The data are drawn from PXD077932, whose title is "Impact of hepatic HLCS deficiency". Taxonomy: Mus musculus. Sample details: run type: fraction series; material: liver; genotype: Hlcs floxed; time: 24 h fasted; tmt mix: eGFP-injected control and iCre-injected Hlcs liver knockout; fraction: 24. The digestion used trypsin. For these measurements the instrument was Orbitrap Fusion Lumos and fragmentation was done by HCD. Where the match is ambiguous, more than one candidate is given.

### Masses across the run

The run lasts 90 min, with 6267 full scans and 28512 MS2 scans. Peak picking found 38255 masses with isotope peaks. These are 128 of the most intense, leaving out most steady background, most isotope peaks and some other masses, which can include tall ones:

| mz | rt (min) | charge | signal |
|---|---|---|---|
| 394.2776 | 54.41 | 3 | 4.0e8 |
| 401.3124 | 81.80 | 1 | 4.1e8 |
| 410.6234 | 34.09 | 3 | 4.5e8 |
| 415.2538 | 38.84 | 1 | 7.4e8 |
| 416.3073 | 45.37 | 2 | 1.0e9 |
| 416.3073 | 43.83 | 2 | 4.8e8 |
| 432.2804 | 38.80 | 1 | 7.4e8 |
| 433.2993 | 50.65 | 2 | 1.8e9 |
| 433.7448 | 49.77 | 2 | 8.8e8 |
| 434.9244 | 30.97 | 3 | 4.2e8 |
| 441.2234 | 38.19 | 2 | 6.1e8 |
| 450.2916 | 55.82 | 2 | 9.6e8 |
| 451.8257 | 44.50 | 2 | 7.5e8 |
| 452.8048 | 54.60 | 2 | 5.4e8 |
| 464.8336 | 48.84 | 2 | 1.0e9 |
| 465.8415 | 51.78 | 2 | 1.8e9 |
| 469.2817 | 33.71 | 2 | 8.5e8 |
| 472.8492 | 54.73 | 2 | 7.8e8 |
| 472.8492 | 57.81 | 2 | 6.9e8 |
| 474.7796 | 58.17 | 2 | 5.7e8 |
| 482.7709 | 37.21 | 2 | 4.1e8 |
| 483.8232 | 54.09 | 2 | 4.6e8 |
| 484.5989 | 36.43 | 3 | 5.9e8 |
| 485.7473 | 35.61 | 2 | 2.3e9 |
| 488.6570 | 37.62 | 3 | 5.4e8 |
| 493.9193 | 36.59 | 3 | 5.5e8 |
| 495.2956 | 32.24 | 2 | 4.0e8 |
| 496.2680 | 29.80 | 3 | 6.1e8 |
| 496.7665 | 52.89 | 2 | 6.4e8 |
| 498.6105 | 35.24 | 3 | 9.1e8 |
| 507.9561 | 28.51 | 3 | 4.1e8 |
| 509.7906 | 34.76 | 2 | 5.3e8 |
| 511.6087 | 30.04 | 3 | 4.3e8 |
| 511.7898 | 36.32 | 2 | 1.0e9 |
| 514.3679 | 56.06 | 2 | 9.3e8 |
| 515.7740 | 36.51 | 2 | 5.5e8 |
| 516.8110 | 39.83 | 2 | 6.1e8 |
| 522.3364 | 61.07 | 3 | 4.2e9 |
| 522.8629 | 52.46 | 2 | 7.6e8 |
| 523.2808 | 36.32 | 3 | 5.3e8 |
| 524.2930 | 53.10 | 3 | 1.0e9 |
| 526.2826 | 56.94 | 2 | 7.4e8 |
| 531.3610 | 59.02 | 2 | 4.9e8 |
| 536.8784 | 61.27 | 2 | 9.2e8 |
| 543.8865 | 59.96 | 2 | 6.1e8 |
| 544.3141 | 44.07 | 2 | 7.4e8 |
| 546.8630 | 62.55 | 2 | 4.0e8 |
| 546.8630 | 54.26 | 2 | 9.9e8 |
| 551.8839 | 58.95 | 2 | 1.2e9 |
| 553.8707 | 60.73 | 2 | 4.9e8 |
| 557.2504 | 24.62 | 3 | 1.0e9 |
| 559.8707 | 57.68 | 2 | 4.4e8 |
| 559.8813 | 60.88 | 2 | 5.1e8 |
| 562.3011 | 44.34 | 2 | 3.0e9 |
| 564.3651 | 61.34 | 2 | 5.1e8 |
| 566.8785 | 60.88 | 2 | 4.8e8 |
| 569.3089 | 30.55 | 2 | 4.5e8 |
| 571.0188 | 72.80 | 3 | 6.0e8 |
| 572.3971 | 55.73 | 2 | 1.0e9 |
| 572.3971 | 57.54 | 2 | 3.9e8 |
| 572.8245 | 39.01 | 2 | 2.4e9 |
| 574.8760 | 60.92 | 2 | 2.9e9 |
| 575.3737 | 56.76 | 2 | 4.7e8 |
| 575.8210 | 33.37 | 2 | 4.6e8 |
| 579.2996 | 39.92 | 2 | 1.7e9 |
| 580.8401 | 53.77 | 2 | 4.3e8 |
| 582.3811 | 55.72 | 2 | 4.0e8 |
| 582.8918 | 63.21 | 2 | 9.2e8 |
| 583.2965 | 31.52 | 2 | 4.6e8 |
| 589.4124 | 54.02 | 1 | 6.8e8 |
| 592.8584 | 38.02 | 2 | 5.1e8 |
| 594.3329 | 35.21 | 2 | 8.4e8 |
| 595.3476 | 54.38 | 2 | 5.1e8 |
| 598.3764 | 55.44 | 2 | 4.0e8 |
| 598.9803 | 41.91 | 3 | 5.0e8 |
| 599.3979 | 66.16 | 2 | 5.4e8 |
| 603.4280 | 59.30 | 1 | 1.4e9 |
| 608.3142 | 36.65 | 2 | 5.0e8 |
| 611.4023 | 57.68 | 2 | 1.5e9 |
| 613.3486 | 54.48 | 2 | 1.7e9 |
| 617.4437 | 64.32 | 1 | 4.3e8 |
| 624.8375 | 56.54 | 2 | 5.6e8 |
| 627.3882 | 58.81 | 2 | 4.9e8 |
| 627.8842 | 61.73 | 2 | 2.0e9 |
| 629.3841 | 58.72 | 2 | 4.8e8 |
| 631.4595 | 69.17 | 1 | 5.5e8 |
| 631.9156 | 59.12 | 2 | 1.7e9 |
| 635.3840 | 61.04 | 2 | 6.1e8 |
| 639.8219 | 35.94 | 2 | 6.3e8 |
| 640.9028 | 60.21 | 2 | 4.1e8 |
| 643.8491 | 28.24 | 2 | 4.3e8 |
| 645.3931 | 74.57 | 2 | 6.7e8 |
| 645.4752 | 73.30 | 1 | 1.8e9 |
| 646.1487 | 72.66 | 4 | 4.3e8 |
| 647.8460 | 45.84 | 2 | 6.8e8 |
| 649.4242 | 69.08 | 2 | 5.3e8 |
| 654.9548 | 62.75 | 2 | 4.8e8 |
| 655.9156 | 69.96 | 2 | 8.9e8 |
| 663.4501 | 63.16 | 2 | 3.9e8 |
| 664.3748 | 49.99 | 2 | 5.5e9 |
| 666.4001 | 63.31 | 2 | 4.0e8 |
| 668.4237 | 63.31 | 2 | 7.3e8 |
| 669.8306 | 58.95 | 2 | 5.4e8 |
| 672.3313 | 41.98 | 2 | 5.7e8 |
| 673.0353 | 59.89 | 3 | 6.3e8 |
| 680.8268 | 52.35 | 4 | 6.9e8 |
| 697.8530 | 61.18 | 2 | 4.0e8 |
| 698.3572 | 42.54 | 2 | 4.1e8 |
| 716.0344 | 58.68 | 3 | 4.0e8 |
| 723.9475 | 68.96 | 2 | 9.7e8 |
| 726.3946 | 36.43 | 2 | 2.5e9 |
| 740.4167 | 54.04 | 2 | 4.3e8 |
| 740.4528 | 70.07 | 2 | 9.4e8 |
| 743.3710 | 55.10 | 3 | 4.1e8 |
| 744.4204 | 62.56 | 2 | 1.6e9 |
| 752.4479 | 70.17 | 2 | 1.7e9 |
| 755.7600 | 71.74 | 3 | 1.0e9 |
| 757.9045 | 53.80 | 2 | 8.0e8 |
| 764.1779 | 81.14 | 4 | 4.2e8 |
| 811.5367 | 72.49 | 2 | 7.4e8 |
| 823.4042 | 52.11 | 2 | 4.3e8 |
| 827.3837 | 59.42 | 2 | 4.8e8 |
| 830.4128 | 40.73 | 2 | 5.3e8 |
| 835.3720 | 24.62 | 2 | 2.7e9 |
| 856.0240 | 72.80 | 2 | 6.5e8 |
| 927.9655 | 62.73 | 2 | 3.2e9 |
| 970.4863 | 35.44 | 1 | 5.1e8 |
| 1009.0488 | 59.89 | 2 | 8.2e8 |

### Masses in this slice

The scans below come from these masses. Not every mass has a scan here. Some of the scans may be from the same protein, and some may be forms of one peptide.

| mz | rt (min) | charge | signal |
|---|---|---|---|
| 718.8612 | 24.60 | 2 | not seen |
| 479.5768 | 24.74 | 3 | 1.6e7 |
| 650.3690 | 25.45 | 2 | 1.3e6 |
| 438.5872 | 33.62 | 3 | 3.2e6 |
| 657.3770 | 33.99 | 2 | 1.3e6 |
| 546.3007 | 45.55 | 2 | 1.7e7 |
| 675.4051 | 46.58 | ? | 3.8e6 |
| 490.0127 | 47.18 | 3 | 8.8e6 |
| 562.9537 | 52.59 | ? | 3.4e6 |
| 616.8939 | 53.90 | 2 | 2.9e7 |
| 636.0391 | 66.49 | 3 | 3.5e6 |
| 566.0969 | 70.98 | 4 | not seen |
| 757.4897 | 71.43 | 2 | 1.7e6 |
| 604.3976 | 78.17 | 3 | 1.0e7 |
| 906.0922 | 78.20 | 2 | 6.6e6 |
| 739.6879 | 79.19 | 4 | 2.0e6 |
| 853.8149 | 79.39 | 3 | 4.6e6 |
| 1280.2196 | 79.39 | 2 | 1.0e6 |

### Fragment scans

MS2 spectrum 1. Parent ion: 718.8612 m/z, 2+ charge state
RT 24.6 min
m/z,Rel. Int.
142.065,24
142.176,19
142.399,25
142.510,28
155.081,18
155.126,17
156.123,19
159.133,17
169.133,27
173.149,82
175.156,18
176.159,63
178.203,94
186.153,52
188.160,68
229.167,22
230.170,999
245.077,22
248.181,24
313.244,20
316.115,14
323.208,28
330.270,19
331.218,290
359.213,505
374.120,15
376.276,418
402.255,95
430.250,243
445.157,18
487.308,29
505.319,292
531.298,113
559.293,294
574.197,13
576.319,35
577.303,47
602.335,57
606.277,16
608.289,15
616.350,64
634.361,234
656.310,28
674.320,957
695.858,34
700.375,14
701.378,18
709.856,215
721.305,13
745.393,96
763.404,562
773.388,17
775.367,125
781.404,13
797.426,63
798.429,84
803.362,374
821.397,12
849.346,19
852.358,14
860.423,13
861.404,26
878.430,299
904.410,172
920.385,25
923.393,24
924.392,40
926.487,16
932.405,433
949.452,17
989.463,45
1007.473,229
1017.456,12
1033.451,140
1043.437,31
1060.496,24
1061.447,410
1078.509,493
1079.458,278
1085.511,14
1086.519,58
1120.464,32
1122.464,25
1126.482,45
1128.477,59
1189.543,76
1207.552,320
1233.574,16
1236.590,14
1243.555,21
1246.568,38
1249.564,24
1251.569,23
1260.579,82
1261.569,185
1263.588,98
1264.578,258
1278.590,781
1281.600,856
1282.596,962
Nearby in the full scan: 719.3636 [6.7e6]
Identified fragments:
376.276	y1 +K[TMT6plex]
505.319	y2 +E
634.361	y3 +E
763.404	y4 +E
878.430	y5 +D
1007.473	y6 +E
1078.509	y7 +A
359.213	b1 +[TMT6plex]-E
430.250	b2 +A
559.293	b3 +E
674.320	b4 +D
803.362	b5 +E
932.405	b6 +E
1061.447	b7 +E
487.308	y2-H2O
616.350	y3-H2O
745.393	y4-H2O
860.423	y5-H2O
861.404	y5-NH3
989.463	y6-H2O
1060.496	y7-H2O
656.310	b4-H2O
1043.437	b7-H2O
331.218	a1
402.255	a2
531.298	a3
775.367	a5
904.410	a6
1033.451	a7
709.856	precursor-H2O(2+)
245.077	int. ED
316.115	int. AED
374.120	int. EDE
445.157	int. AEDE
230.170	intact tag
Candidate peptides: {"[TMT6plex]-EAEDEEEK[TMT6plex]": "very high"}
Protein: Translational activator of cytochrome c oxidase 1 (Taco1, Q8K0Z7)

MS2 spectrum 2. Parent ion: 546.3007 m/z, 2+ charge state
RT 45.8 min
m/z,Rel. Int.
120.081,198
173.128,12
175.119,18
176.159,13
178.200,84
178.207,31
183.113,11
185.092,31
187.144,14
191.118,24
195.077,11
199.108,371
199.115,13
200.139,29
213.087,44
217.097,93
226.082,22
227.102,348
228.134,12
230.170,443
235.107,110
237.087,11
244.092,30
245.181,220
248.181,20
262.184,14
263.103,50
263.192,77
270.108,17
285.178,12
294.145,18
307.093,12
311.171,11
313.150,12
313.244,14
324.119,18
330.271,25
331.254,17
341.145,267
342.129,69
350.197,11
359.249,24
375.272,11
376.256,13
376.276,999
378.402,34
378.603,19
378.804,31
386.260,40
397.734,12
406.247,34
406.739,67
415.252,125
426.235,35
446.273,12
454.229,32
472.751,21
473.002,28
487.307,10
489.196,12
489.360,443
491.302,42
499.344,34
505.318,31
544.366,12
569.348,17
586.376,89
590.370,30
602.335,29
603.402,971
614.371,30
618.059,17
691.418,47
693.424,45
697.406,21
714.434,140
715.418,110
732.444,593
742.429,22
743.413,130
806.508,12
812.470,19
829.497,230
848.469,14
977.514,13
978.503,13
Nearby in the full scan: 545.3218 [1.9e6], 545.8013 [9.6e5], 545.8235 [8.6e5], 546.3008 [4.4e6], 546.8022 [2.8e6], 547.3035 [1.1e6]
Identified fragments:
376.276	y1 +K[TMT6plex]
489.360	y2 +I
603.402	y3 +N
732.444	y4 +E
829.497	y5 +P
415.252	y5(2+)
263.103	b2 +FD
489.196	b4 +PE
359.249	y1-NH3
586.376	y3-NH3
714.434	y4-H2O
715.418	y4-NH3
812.470	y5-NH3
406.247	y5-H2O(2+)
406.739	y5-NH3(2+)
235.107	a2
185.092	int. DP-CO
199.108	int. PE-CO
200.139	int. NI-CO
213.087	int. DP
226.082	int. EN-H2O
227.102	int. PE
228.134	int. NI
244.092	int. EN
324.119	int. DPE-H2O
341.145	int. PEN
342.129	int. DPE
454.229	int. PENI
120.081	imm F
230.170	intact tag
Candidate peptides: {"FDPENIK[TMT6plex]": "high"}
Protein: Cytochrome P450 CYP4F15 (Cyp4f15, Q99N18)

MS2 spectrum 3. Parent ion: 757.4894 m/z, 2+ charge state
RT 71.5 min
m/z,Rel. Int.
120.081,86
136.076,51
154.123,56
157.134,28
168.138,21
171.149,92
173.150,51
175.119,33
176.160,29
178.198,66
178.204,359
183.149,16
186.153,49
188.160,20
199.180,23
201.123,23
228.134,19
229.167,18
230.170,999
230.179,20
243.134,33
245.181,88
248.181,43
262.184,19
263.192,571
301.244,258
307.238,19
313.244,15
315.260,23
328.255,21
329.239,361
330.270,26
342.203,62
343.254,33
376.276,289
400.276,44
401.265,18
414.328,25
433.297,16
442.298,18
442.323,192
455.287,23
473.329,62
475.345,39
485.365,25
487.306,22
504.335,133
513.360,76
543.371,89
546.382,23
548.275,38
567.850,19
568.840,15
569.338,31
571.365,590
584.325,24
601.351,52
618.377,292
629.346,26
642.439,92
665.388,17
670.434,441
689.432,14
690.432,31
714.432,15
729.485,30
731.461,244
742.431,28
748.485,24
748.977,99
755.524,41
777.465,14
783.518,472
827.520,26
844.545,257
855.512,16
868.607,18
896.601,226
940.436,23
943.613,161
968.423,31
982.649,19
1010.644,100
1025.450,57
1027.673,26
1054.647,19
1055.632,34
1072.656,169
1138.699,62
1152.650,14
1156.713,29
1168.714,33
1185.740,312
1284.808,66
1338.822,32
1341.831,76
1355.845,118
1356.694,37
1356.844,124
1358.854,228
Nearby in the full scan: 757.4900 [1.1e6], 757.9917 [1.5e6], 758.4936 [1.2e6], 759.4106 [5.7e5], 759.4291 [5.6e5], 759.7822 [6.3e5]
Identified fragments:
376.276	y1 +K[TMT6plex]
504.335	y2 +Q
618.377	y3 +N
731.461	y4 +L
844.545	y5 +L
943.613	y6 +V
1072.656	y7 +E
1185.740	y8 +L
329.239	b1 +[TMT6plex]-V
442.323	b2 +L
571.365	b3 +E
670.434	b4 +V
783.518	b5 +L
896.601	b6 +L
1010.644	b7 +N
1138.699	b8 +Q
487.306	y2-NH3
601.351	y3-NH3
714.432	y4-NH3
827.520	y5-NH3
1054.647	y7-H2O
1055.632	y7-NH3
1168.714	y8-NH3
301.244	a1
414.328	a2
543.371	a3
642.439	a4
755.524	a5
868.607	a6
982.649	a7
748.485	precursor-H2O(2+)
748.977	precursor-NH3(2+)
228.134	int. LN
243.134	int. LE
342.203	int. LEV
455.287	int. LEVL
230.170	intact tag
Candidate peptides: {"[TMT6plex]-VLEVLLNQK[TMT6plex]": "very high"}
Protein: Sushi domain-containing protein 2 (Susd2, Q9DBX3)

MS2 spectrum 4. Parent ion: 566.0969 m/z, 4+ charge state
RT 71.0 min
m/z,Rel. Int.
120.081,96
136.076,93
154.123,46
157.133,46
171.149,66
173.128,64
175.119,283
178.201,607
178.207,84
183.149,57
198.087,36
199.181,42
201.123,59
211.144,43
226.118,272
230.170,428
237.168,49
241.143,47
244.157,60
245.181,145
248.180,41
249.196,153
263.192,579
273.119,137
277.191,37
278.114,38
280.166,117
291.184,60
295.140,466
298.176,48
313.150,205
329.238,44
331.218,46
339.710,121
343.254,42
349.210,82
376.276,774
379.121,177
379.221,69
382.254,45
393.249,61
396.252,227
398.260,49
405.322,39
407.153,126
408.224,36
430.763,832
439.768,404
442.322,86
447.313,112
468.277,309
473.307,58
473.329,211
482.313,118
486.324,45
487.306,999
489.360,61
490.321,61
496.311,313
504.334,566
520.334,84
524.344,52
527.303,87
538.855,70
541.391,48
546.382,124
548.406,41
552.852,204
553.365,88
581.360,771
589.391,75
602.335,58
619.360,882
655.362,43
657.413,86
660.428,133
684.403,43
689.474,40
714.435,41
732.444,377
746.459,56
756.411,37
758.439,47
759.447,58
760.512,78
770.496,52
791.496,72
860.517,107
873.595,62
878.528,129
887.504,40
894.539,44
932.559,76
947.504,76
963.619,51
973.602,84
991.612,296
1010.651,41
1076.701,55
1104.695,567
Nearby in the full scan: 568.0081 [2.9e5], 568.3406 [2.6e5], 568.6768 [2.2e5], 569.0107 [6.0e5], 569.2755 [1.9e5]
Identified fragments:
376.276	y1 +K[TMT6plex]
504.334	y2 +Q
619.360	y3 +D
732.444	y4 +L
932.559	y6 +SL
331.218	b1 +[TMT6plex]-T
468.277	b2 +H
581.360	b3 +L
291.184	b3(2+)
339.710	b4(2+) +P
791.496	b5 +L
396.252	b5(2+)
878.528	b6 +S
439.768	b6(2+)
991.612	b7 +L
496.311	b7(2+)
1104.695	b8 +L
552.852	b8(2+)
486.324	y2-H2O
487.306	y2-NH3
244.157	y2-NH3(2+)
602.335	y3-NH3
714.435	y4-H2O
860.517	b6-H2O
430.763	b6-H2O(2+)
973.602	b7-H2O
553.365	a3
963.619	a7
1076.701	a8
173.128	int. LS-CO
183.149	int. LP-CO
201.123	int. LS
211.144	int. LP
226.118	int. PQ
280.166	int. PLS-H2O
295.140	int. PQS-H2O
298.176	int. PLS
313.150	int. PQS
524.344	int. PLSLL
230.170	intact tag
Candidate peptides: {"[TMT6plex]-THLPLSLLPQSLLDQK[TMT6plex]": "very high"}
Protein: Sulfotransferase 1A1 (Sult1a1, P52840)

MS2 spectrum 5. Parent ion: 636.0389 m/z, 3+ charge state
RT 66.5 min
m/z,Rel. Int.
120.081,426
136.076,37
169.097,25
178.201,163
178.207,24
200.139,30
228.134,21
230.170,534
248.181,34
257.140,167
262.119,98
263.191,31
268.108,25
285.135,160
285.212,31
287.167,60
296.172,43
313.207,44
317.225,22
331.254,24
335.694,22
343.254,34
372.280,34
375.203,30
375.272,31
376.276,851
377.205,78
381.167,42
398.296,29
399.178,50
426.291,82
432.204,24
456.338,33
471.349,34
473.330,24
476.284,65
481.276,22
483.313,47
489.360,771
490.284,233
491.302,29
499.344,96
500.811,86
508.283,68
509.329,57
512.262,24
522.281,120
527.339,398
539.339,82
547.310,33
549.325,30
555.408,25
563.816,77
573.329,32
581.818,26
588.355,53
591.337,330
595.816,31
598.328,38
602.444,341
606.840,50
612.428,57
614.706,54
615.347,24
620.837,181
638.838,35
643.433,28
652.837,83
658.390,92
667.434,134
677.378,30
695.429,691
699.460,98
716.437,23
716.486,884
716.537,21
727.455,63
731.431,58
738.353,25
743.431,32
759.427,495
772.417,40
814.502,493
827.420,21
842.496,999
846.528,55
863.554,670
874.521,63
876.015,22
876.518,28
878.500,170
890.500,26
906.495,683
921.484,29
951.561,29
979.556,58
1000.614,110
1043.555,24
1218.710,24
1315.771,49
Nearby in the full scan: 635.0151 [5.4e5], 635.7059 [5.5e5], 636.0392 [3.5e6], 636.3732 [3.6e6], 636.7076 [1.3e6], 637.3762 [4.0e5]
Identified fragments:
376.276	y1 +K[TMT6plex]
489.360	y2 +L
602.444	y3 +I
716.486	y4 +N
863.554	y5 +F
1000.614	y6 +H
500.811	y6(2+)
1218.710	y8 +AF
1315.771	y9 +P
658.390	y9(2+)
377.205	b1 +[TMT6plex]-M[Oxidation]
591.337	b3 +LT
759.427	b5 +PA
906.495	b6 +F
1043.555	b7 +H
522.281	b7(2+)
595.816	b8(2+) +F
652.837	b9(2+) +N
471.349	y2-H2O
699.460	y4-NH3
846.528	y5-NH3
426.291	b2-CH4SO
527.339	b3-CH4SO
573.329	b3-H2O
695.429	b5-CH4SO
842.496	b6-CH4SO
979.556	b7-CH4SO
731.431	a5
878.500	a6
614.706	precursor-CH4SO(3+)
169.097	int. PA
200.139	int. NI-CO
228.134	int. NI
257.140	int. FH-CO
262.119	int. FN
285.135	int. FH
375.203	int. FNI
399.178	int. HFN
432.204	int. FHF
512.262	int. HFNI
120.081	imm F
230.170	intact tag
Candidate peptides: {"[TMT6plex]-M[Oxidation]LTPAFHFNILK[TMT6plex]": "very high"}
Protein: Cytochrome P450 CYP4F15 (Cyp4f15, Q99N18) (or a close relative)

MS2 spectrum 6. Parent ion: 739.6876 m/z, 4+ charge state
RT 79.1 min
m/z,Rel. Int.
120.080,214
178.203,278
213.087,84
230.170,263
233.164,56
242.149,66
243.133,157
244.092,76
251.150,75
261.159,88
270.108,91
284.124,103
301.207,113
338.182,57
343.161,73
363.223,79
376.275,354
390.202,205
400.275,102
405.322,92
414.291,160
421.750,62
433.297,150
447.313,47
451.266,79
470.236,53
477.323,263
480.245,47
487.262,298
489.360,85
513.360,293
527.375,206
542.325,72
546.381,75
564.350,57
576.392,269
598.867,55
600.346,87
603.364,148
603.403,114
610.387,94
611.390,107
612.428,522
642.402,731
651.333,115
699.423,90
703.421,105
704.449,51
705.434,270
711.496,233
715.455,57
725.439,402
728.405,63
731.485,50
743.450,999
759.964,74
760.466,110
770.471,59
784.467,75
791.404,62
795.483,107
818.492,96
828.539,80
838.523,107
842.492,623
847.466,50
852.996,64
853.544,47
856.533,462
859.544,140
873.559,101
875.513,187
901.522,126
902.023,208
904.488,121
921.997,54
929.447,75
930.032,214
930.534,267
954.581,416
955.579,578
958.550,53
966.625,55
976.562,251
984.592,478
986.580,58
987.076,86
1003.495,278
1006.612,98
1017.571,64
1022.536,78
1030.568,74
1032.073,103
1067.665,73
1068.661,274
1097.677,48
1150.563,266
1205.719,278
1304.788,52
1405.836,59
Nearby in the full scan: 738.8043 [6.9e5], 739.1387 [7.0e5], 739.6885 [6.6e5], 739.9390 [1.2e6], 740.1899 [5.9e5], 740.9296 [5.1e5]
Identified fragments:
376.275	y1 +K[TMT6plex]
477.323	y2 +T
576.392	y3 +V
705.434	y4 +E
842.492	y5 +H
421.750	y5(2+)
955.579	y6 +I
1068.661	y7 +L
1205.719	y8 +H
603.364	y8(2+)
1304.788	y9 +V
1405.836	y10 +T
703.421	y10(2+)
759.964	y11(2+) +L
795.483	y12(2+) +A
852.996	y13(2+) +D
901.522	y14(2+) +P
930.032	y15(2+) +G
986.580	y16(2+) +L
301.207	b1 +[TMT6plex]-A
414.291	b2 +L
527.375	b3 +L
642.402	b4 +D
743.450	b5 +T
856.533	b6 +L
984.592	b7 +Q
1097.677	b8 +L
725.439	b5-H2O
838.523	b6-H2O
715.455	a5
828.539	a6
213.087	int. PD
242.149	int. LQ
251.150	int. HL
270.108	int. GPD
284.124	int. PDA
338.182	int. TVH
451.266	int. LTVH
230.170	intact tag
760.466	y11(2+) isotope
902.023	y14(2+) isotope
930.534	y15(2+) isotope
987.076	y16(2+) isotope
Candidate peptides: {"[TMT6plex]-ALLDTLQLGPDALTVHLIHEVTK[TMT6plex]": "very high"}
Protein: Neutral alpha-glucosidase AB (Ganab, Q8BHN3)

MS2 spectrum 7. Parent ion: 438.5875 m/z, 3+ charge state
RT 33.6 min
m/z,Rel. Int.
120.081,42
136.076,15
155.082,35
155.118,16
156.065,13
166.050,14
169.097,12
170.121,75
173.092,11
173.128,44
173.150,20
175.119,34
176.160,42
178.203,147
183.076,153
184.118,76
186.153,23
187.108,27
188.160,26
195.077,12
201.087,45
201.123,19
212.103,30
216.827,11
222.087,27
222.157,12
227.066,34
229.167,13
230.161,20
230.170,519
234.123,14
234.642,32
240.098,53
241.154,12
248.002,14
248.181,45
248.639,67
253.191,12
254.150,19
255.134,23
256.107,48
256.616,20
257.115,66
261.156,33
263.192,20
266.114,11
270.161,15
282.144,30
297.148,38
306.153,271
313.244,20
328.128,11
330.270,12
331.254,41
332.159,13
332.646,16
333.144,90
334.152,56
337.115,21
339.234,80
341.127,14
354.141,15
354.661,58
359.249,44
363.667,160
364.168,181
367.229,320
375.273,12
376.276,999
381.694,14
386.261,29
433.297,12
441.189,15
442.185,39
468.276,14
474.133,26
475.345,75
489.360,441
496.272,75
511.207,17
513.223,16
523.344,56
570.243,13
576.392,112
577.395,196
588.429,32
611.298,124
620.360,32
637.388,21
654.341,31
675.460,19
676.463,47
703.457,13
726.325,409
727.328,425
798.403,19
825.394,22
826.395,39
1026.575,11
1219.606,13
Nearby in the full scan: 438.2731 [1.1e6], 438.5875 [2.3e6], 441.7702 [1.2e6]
Identified fragments:
376.276	y1 +K[TMT6plex]
489.360	y2 +L
588.429	y3 +V
703.457	y4 +D
367.229	b1 +[TMT6plex]-H
184.118	b1(2+)
496.272	b2 +E
248.639	b2(2+)
611.298	b3 +D
306.153	b3(2+)
726.325	b4 +D
363.667	b4(2+)
825.394	b5 +V
359.249	y1-NH3
297.148	b3-H2O(2+)
354.661	b4-H2O(2+)
339.234	a1
468.276	a2
230.170	intact tag
Candidate peptides: {"[TMT6plex]-HEDDVLK[TMT6plex]": "very high"}
Protein: Cytochrome P450 CYP4F15 (Cyp4f15, Q99N18)

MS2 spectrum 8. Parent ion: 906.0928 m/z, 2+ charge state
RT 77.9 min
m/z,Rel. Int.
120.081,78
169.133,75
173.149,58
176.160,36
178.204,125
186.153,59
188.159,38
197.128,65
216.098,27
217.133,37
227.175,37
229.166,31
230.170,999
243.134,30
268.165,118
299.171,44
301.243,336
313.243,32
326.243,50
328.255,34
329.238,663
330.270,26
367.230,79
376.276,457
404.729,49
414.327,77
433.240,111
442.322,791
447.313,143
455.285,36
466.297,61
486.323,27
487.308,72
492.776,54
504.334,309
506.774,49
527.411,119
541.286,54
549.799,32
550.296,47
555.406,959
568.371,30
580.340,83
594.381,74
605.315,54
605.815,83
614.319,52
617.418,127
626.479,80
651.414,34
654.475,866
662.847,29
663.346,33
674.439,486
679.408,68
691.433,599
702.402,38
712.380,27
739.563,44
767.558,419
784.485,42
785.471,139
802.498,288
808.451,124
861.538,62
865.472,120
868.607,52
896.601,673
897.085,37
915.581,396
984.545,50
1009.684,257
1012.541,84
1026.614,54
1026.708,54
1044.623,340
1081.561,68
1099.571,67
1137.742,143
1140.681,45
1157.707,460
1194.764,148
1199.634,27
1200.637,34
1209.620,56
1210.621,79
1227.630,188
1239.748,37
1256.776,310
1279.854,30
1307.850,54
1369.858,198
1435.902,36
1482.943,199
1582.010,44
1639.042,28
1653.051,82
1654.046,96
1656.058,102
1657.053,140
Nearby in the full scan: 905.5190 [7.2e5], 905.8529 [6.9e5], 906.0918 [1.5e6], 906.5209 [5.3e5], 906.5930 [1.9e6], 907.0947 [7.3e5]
Identified fragments:
376.276	y1 +K[TMT6plex]
504.334	y2 +Q
617.418	y3 +L
674.439	y4 +G
802.498	y5 +Q
915.581	y6 +L
1044.623	y7 +E
1157.707	y8 +L
1256.776	y9 +V
1369.858	y10 +L
1482.943	y11 +L
329.238	b1 +[TMT6plex]-V
442.322	b2 +L
555.406	b3 +L
654.475	b4 +V
767.558	b5 +L
896.601	b6 +E
1009.684	b7 +L
1137.742	b8 +Q
1194.764	b9 +G
1307.850	b10 +L
1435.902	b11 +Q
486.323	y2-H2O
487.308	y2-NH3
785.471	y5-NH3
1026.614	y7-H2O
1140.681	y8-NH3
1239.748	y9-NH3
301.243	a1
414.327	a2
527.411	a3
626.479	a4
739.563	a5
868.607	a6
1279.854	a10
897.085	precursor-H2O(2+)
227.175	int. LL
243.134	int. LE
299.171	int. LQG
326.243	int. LLV
455.285	int. LVLE
230.170	intact tag
Candidate peptides: {"[TMT6plex]-VLLVLELQGLQK[TMT6plex]": "very high"}
Protein: Neutral alpha-glucosidase AB (Ganab, Q8BHN3)

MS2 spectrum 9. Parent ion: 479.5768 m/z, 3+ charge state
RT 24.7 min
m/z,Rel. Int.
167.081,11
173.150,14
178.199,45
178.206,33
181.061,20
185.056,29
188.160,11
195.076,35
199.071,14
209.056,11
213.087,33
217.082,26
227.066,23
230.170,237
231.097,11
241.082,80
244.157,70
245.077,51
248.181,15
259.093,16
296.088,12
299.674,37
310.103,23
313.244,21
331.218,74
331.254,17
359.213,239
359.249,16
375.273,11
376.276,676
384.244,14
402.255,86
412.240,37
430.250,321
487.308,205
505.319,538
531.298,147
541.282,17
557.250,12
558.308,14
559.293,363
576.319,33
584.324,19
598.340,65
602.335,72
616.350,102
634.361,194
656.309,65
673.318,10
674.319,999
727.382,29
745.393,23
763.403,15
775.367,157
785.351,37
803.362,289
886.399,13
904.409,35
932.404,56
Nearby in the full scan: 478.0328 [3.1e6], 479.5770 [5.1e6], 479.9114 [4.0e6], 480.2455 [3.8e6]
Same neutral mass as scan 1, in a different charge state and at about the same time. The peaks in common include that scan's b3, b4, b5, b6, y1, y2, y3 and y4.
Identified fragments:
376.276	y1 +K[TMT6plex]
505.319	y2 +E
634.361	y3 +E
763.403	y4 +E
359.213	b1 +[TMT6plex]-E
430.250	b2 +A
559.293	b3 +E
674.319	b4 +D
803.362	b5 +E
932.404	b6 +E
359.249	y1-NH3
487.308	y2-H2O
244.157	y2-H2O(2+)
616.350	y3-H2O
745.393	y4-H2O
412.240	b2-H2O
541.282	b3-H2O
656.309	b4-H2O
785.351	b5-H2O
331.218	a1
402.255	a2
531.298	a3
775.367	a5
904.409	a6
217.082	int. ED-CO
227.066	int. ED-H2O
231.097	int. EE-CO
241.082	int. EE-H2O
245.077	int. ED
259.093	int. EE
230.170	intact tag
Candidate peptides: {"[TMT6plex]-EAEDEEEK[TMT6plex]": "very high"}
Protein: Translational activator of cytochrome c oxidase 1 (Taco1, Q8K0Z7)

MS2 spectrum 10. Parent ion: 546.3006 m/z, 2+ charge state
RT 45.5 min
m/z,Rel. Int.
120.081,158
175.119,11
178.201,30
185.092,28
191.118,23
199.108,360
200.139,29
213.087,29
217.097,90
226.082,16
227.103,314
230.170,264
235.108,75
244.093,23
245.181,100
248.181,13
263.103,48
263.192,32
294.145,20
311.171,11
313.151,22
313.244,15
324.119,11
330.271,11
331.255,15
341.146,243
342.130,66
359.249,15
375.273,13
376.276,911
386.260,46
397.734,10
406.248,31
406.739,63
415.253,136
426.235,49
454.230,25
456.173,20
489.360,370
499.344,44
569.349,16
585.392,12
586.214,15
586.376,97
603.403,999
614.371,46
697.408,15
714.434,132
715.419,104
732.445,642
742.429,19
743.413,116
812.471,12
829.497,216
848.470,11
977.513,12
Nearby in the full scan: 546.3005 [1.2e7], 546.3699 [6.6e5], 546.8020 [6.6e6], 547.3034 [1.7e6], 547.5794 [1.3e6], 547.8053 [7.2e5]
The same precursor as scan 2 and at about the same time. The peaks in common include scan 2's b2, y1, y2, y3, y4, y5 and y5(2+).
Identified fragments:
376.276	y1 +K[TMT6plex]
489.360	y2 +I
603.403	y3 +N
732.445	y4 +E
829.497	y5 +P
415.253	y5(2+)
263.103	b2 +FD
359.249	y1-NH3
585.392	y3-H2O
586.376	y3-NH3
714.434	y4-H2O
715.419	y4-NH3
812.471	y5-NH3
406.248	y5-H2O(2+)
406.739	y5-NH3(2+)
586.214	b5-NH3
235.108	a2
185.092	int. DP-CO
199.108	int. PE-CO
213.087	int. DP
226.082	int. EN-H2O
227.103	int. PE
244.093	int. EN
324.119	int. DPE-H2O
341.146	int. PEN
342.130	int. DPE
454.230	int. PENI
456.173	int. DPEN
120.081	imm F
230.170	intact tag
Candidate peptides: {"FDPENIK[TMT6plex]": "very high"}
Protein: Cytochrome P450 CYP4F15 (Cyp4f15, Q99N18)

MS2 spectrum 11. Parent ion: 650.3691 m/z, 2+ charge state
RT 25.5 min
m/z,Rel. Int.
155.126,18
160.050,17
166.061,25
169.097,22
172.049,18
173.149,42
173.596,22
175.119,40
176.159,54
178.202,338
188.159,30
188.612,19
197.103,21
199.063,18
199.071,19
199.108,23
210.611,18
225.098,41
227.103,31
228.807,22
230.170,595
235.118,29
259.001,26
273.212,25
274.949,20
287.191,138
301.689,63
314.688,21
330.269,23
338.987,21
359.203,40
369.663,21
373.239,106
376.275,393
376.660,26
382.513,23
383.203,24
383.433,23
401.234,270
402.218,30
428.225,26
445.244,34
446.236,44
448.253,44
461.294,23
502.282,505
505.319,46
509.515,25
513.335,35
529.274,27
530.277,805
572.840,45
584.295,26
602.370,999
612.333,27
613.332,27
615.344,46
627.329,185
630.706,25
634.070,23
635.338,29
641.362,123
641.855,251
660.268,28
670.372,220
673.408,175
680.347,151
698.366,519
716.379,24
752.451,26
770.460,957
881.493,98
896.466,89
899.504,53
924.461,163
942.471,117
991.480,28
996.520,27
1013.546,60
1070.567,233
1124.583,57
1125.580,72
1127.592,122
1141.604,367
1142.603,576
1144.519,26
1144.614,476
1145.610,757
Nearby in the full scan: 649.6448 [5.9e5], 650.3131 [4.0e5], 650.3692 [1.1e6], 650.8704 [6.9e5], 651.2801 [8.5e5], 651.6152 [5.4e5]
Identified fragments:
376.275	y1 +K[TMT6plex]
505.319	y2 +E
602.370	y3 +P
673.408	y4 +A
770.460	y5 +P
899.504	y6 +E
1013.546	y7 +N
287.191	b1 +[TMT6plex]-G
401.234	b2 +N
530.277	b3 +E
627.329	b4 +P
698.366	b5 +A
924.461	b7 +PE
752.451	y5-H2O
881.493	y6-H2O
996.520	y7-NH3
373.239	a2
502.282	a3
670.372	a5
896.466	a7
641.362	precursor-H2O(2+)
641.855	precursor-NH3(2+)
169.097	int. PA
199.108	int. EP-CO
227.103	int. EP
230.170	intact tag
Candidate peptides: {"[TMT6plex]-GNEPAPEK[TMT6plex]": "very high"}
Protein: Stromal membrane-associated protein 2 (Smap2, Q7TN29)

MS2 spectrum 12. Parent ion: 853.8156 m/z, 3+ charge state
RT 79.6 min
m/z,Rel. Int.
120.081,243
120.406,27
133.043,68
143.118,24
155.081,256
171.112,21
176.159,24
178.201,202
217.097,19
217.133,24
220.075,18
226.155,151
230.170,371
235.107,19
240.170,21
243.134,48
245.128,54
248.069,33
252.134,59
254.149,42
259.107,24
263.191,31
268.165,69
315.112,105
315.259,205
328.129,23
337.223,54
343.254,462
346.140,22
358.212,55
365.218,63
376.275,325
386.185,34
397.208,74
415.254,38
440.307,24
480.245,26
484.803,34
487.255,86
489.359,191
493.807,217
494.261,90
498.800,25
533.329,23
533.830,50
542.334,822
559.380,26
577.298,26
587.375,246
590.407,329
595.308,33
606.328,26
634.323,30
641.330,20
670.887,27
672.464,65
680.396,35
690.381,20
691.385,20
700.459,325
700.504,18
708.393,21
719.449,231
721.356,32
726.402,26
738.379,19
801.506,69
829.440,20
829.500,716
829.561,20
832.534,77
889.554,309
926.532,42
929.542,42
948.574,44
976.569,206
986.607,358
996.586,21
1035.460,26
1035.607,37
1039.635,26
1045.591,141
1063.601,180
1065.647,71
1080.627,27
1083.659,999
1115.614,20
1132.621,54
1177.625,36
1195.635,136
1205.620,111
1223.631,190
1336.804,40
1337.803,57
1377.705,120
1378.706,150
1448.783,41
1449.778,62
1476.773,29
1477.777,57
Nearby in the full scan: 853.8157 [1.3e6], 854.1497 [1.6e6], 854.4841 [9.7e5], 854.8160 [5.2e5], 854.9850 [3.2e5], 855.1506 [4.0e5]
Identified fragments:
376.275	y1 +K[TMT6plex]
489.359	y2 +L
590.407	y3 +T
719.449	y4 +E
832.534	y5 +L
889.554	y6 +G
986.607	y7 +P
493.807	y7(2+)
1083.659	y8 +P
542.334	y8(2+)
1336.804	y11 +PGV
343.254	b1 +[TMT6plex]-I
440.307	b2 +P
587.375	b3 +F
700.459	b4 +L
829.500	b5 +E
976.569	b6 +F
1063.601	b7 +S
1223.631	b8 +C[Carbamidomethyl]
1377.705	b10 +PG
1476.773	b11 +V
484.803	y7-H2O(2+)
1065.647	y8-H2O
533.329	y8-H2O(2+)
1045.591	b7-H2O
1205.620	b8-H2O
315.259	a1
559.380	a3
672.464	a4
801.506	a5
948.574	a6
1035.607	a7
1195.635	a8
1448.783	a11
143.118	int. GL-CO
155.081	int. PG
171.112	int. GL
217.097	int. FS-H2O
217.133	int. PF-CO
220.075	int. SC[Carbamidomethyl]-CO
235.107	int. FS
243.134	int. LE
245.128	int. PF
248.069	int. SC[Carbamidomethyl]
252.134	int. PPG
254.149	int. PGV
268.165	int. PGL
315.112	int. C[Carbamidomethyl]PG
358.212	int. PFL
365.218	int. PPGL
397.208	int. PGLE
487.255	int. PFLE
494.261	int. PPGLE
595.308	int. PPGLET
634.323	int. PFLEF
721.356	int. PFLEFS
120.081	imm F
133.043	imm C(cam)
230.170	intact tag
1337.803	y11 isotope
1378.706	b10 isotope
1449.778	a11 isotope
Candidate peptides: {"[TMT6plex]-IPFLEFSC[Carbamidomethyl]PGVPPGLETLK[TMT6plex]": "very high"}
Protein: Sulfotransferase 1A1 (Sult1a1, P52840)

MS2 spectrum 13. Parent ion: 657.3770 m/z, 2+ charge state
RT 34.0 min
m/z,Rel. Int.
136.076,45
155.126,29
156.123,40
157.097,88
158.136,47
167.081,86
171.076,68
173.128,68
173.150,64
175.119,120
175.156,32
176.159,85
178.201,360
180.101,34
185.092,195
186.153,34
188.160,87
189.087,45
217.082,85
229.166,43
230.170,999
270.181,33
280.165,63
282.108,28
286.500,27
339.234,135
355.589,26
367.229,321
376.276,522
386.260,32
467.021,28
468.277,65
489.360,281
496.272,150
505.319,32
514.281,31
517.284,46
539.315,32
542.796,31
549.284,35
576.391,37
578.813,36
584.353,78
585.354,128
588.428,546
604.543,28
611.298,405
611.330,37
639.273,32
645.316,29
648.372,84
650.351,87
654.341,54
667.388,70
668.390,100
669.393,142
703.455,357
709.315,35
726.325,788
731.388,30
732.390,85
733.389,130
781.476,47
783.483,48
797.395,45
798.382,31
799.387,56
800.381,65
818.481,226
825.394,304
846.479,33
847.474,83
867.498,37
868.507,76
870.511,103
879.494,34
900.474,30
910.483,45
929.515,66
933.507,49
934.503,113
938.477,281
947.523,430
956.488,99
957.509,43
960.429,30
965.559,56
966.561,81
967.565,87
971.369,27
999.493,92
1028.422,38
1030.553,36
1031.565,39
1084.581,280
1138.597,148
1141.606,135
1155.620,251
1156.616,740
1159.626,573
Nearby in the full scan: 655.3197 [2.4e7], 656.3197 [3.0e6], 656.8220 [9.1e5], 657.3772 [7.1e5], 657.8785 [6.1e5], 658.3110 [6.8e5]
Same neutral mass as scan 7, at another charge and at about the same time. Recurring here: scan 7's b2, b3, b4, b5, y1, y2, y3 and y4.
Identified fragments:
376.276	y1 +K[TMT6plex]
489.360	y2 +L
588.428	y3 +V
703.455	y4 +D
818.481	y5 +D
947.523	y6 +E
367.229	b1 +[TMT6plex]-H
496.272	b2 +E
611.298	b3 +D
726.325	b4 +D
825.394	b5 +V
938.477	b6 +L
929.515	y6-H2O
339.234	a1
468.277	a2
797.395	a5
910.483	a6
648.372	precursor-H2O(2+)
230.170	intact tag
Candidate peptides: {"[TMT6plex]-HEDDVLK[TMT6plex]": "very high"}
Protein: Cytochrome P450 CYP4F15 (Cyp4f15, Q99N18)

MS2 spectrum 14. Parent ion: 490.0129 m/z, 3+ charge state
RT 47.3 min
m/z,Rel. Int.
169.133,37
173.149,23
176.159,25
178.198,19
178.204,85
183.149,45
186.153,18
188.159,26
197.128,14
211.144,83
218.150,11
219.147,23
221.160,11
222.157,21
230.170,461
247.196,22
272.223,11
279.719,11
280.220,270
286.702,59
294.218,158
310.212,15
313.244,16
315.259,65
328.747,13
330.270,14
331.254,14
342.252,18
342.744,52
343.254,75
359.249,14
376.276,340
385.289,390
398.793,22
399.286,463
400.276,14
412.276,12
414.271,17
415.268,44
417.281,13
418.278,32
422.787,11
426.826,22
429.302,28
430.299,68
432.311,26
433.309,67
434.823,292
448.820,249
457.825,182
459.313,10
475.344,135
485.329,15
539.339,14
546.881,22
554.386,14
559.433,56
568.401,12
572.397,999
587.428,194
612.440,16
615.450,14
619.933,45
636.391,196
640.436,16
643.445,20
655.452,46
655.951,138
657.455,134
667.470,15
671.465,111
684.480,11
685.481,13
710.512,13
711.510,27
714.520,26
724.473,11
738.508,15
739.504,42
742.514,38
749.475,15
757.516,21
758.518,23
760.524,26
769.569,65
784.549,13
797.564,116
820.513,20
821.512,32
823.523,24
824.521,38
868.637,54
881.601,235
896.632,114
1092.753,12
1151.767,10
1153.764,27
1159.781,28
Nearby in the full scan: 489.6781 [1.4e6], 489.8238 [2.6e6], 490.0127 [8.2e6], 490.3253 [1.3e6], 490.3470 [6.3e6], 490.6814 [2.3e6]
Identified fragments:
376.276	y1 +K[TMT6plex]
475.344	y2 +V
572.397	y3 +P
286.702	y3(2+)
671.465	y4 +V
784.549	y5 +L
881.601	y6 +P
587.428	b1 +[TMT6plex]-K[TMT6plex]
294.218	b1(2+)
684.480	b2 +P
342.744	b2(2+)
797.564	b3 +L
399.286	b3(2+)
896.632	b4 +V
448.820	b4(2+)
1092.753	b6 +PV
546.881	b6(2+)
359.249	y1-NH3
554.386	y3-H2O
559.433	a1
769.569	a3
868.637	a4
169.133	int. VP-CO
183.149	int. PL-CO
197.128	int. VP
211.144	int. PL
310.212	int. PLV
230.170	intact tag
Candidate peptides: {"[TMT6plex]-K[TMT6plex]PLVPVK[TMT6plex]": "very high"}
Protein: Sulfotransferase 1A1 (Sult1a1, P52840)

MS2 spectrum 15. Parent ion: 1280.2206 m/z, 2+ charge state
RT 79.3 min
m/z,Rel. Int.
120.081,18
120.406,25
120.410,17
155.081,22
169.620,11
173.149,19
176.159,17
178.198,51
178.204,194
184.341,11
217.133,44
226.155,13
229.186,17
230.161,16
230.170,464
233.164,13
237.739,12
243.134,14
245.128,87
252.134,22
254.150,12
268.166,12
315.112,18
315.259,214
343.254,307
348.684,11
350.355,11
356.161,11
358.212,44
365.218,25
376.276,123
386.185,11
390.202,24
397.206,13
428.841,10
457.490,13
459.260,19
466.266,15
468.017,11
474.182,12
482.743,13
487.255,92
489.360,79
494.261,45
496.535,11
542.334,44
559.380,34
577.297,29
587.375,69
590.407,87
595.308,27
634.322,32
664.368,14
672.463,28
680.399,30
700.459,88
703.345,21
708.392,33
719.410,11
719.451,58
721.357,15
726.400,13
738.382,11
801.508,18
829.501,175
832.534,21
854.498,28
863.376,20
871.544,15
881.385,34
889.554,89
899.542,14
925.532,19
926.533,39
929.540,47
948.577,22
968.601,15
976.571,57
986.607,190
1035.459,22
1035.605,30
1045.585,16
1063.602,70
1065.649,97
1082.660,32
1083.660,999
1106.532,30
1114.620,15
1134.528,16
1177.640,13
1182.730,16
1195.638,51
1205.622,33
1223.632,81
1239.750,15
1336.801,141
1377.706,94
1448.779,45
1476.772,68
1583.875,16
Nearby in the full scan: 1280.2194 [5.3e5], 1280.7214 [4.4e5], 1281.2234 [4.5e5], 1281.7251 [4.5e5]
Same neutral mass as scan 12, in a different charge state and at about the same time. The peaks in common include that scan's y2, y3, y4, y5, y6, y7, y8 and y11.
Identified fragments:
376.276	y1 +K[TMT6plex]
489.360	y2 +L
590.407	y3 +T
719.451	y4 +E
832.534	y5 +L
889.554	y6 +G
986.607	y7 +P
1083.660	y8 +P
1182.730	y9 +V
1239.750	y10 +G
1336.801	y11 +P
1583.875	y13 +SC[Carbamidomethyl]
343.254	b1 +[TMT6plex]-I
587.375	b3 +PF
700.459	b4 +L
829.501	b5 +E
976.571	b6 +F
1063.602	b7 +S
1223.632	b8 +C[Carbamidomethyl]
1377.706	b10 +PG
1476.772	b11 +V
871.544	y6-H2O
968.601	y7-H2O
1065.649	y8-H2O
1045.585	b7-H2O
1205.622	b8-H2O
315.259	a1
559.380	a3
672.463	a4
801.508	a5
948.577	a6
1035.605	a7
1195.638	a8
1448.779	a11
155.081	int. PG
217.133	int. PF-CO
243.134	int. LE
245.128	int. PF
252.134	int. PPG
254.150	int. PGV
268.166	int. PGL
315.112	int. C[Carbamidomethyl]PG
358.212	int. PFL
365.218	int. PPGL
390.202	int. FLE
397.206	int. PGLE
487.255	int. PFLE
494.261	int. PPGLE
595.308	int. PPGLET
634.322	int. PFLEF
721.357	int. PFLEFS
120.081	imm F
230.170	intact tag
Candidate peptides: {"[TMT6plex]-IPFLEFSC[Carbamidomethyl]PGVPPGLETLK[TMT6plex]": "very high"}
Protein: Sulfotransferase 1A1 (Sult1a1, P52840)

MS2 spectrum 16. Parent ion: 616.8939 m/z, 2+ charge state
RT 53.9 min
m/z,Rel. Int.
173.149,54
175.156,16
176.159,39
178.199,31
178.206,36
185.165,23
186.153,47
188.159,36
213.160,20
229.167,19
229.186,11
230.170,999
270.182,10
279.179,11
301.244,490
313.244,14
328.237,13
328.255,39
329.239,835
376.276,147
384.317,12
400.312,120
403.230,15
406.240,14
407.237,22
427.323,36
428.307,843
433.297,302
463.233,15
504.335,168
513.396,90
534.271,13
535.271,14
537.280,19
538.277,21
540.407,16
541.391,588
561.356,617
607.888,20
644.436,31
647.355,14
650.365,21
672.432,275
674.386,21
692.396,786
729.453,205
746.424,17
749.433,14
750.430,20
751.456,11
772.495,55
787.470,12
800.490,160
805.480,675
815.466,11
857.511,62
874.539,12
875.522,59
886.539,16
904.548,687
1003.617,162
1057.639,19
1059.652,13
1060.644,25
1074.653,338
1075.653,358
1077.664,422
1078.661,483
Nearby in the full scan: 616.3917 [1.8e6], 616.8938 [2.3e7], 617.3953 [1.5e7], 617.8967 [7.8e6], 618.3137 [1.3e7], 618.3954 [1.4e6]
Identified fragments:
376.276	y1 +K[TMT6plex]
433.297	y2 +G
504.335	y3 +A
561.356	y4 +G
692.396	y5 +M
805.480	y6 +I
904.548	y7 +V
329.239	b1 +[TMT6plex]-V
428.307	b2 +V
541.391	b3 +I
672.432	b4 +M
729.453	b5 +G
800.490	b6 +A
857.511	b7 +G
301.244	a1
400.312	a2
513.396	a3
644.436	a4
772.495	a6
607.888	precursor-H2O(2+)
185.165	int. VI-CO
213.160	int. VI
230.170	intact tag
Candidate peptides: {"[TMT6plex]-VVIMGAGK[TMT6plex]": "very high"}
Protein: Neutral alpha-glucosidase AB (Ganab, Q8BHN3)

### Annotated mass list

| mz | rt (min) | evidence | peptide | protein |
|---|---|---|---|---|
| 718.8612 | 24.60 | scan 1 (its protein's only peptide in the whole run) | [TMT6plex]-EAEDEEEK[TMT6plex] | Taco1 (rests on one peptide) |
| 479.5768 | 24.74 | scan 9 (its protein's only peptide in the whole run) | [TMT6plex]-EAEDEEEK[TMT6plex] | Taco1 (rests on one peptide) |
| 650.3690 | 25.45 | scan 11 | [TMT6plex]-GNEPAPEK[TMT6plex] | Smap2 |
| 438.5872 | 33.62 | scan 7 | [TMT6plex]-HEDDVLK[TMT6plex] | Cyp4f15 |
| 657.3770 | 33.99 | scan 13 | [TMT6plex]-HEDDVLK[TMT6plex] | Cyp4f15 |
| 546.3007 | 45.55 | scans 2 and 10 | FDPENIK[TMT6plex] | Cyp4f15 |
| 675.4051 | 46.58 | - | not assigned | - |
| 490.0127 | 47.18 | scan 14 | [TMT6plex]-K[TMT6plex]PLVPVK[TMT6plex] | Sult1a1 |
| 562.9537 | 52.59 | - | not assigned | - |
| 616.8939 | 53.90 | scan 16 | [TMT6plex]-VVIMGAGK[TMT6plex] | Ganab |
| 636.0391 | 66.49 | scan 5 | [TMT6plex]-M[Oxidation]LTPAFHFNILK[TMT6plex] | Cyp4f15 (or a close relative) |
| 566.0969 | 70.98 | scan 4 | [TMT6plex]-THLPLSLLPQSLLDQK[TMT6plex] | Sult1a1 |
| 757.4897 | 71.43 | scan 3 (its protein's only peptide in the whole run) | [TMT6plex]-VLEVLLNQK[TMT6plex] | Susd2 (rests on one peptide) |
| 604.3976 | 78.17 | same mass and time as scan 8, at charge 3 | [TMT6plex]-VLLVLELQGLQK[TMT6plex] | Ganab |
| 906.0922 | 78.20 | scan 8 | [TMT6plex]-VLLVLELQGLQK[TMT6plex] | Ganab |
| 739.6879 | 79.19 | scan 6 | [TMT6plex]-ALLDTLQLGPDALTVHLIHEVTK[TMT6plex] | Ganab |
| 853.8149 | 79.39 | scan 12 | [TMT6plex]-IPFLEFSC[Carbamidomethyl]PGVPPGLETLK[TMT6plex] | Sult1a1 |
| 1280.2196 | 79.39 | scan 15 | [TMT6plex]-IPFLEFSC[Carbamidomethyl]PGVPPGLETLK[TMT6plex] | Sult1a1 |

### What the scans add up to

- Scans 2, 5, 7, 10 and 13: 3 peptides of Cytochrome P450 CYP4F15 (Cyp4f15, Q99N18). These scans cover residues 155-166, 287-293 and 457-463 of its 534 residues. 1 of the peptides could also come from a close relative.
- Scans 4, 12, 14 and 15: 3 peptides of Sulfotransferase 1A1 (Sult1a1, P52840). These scans cover residues 6-12, 75-93 and 103-118 of its 291 residues.
- Scans 6, 8 and 16: 3 peptides of Neutral alpha-glucosidase AB (Ganab, Q8BHN3). These scans cover residues 62-96 and 892-899 of its 944 residues.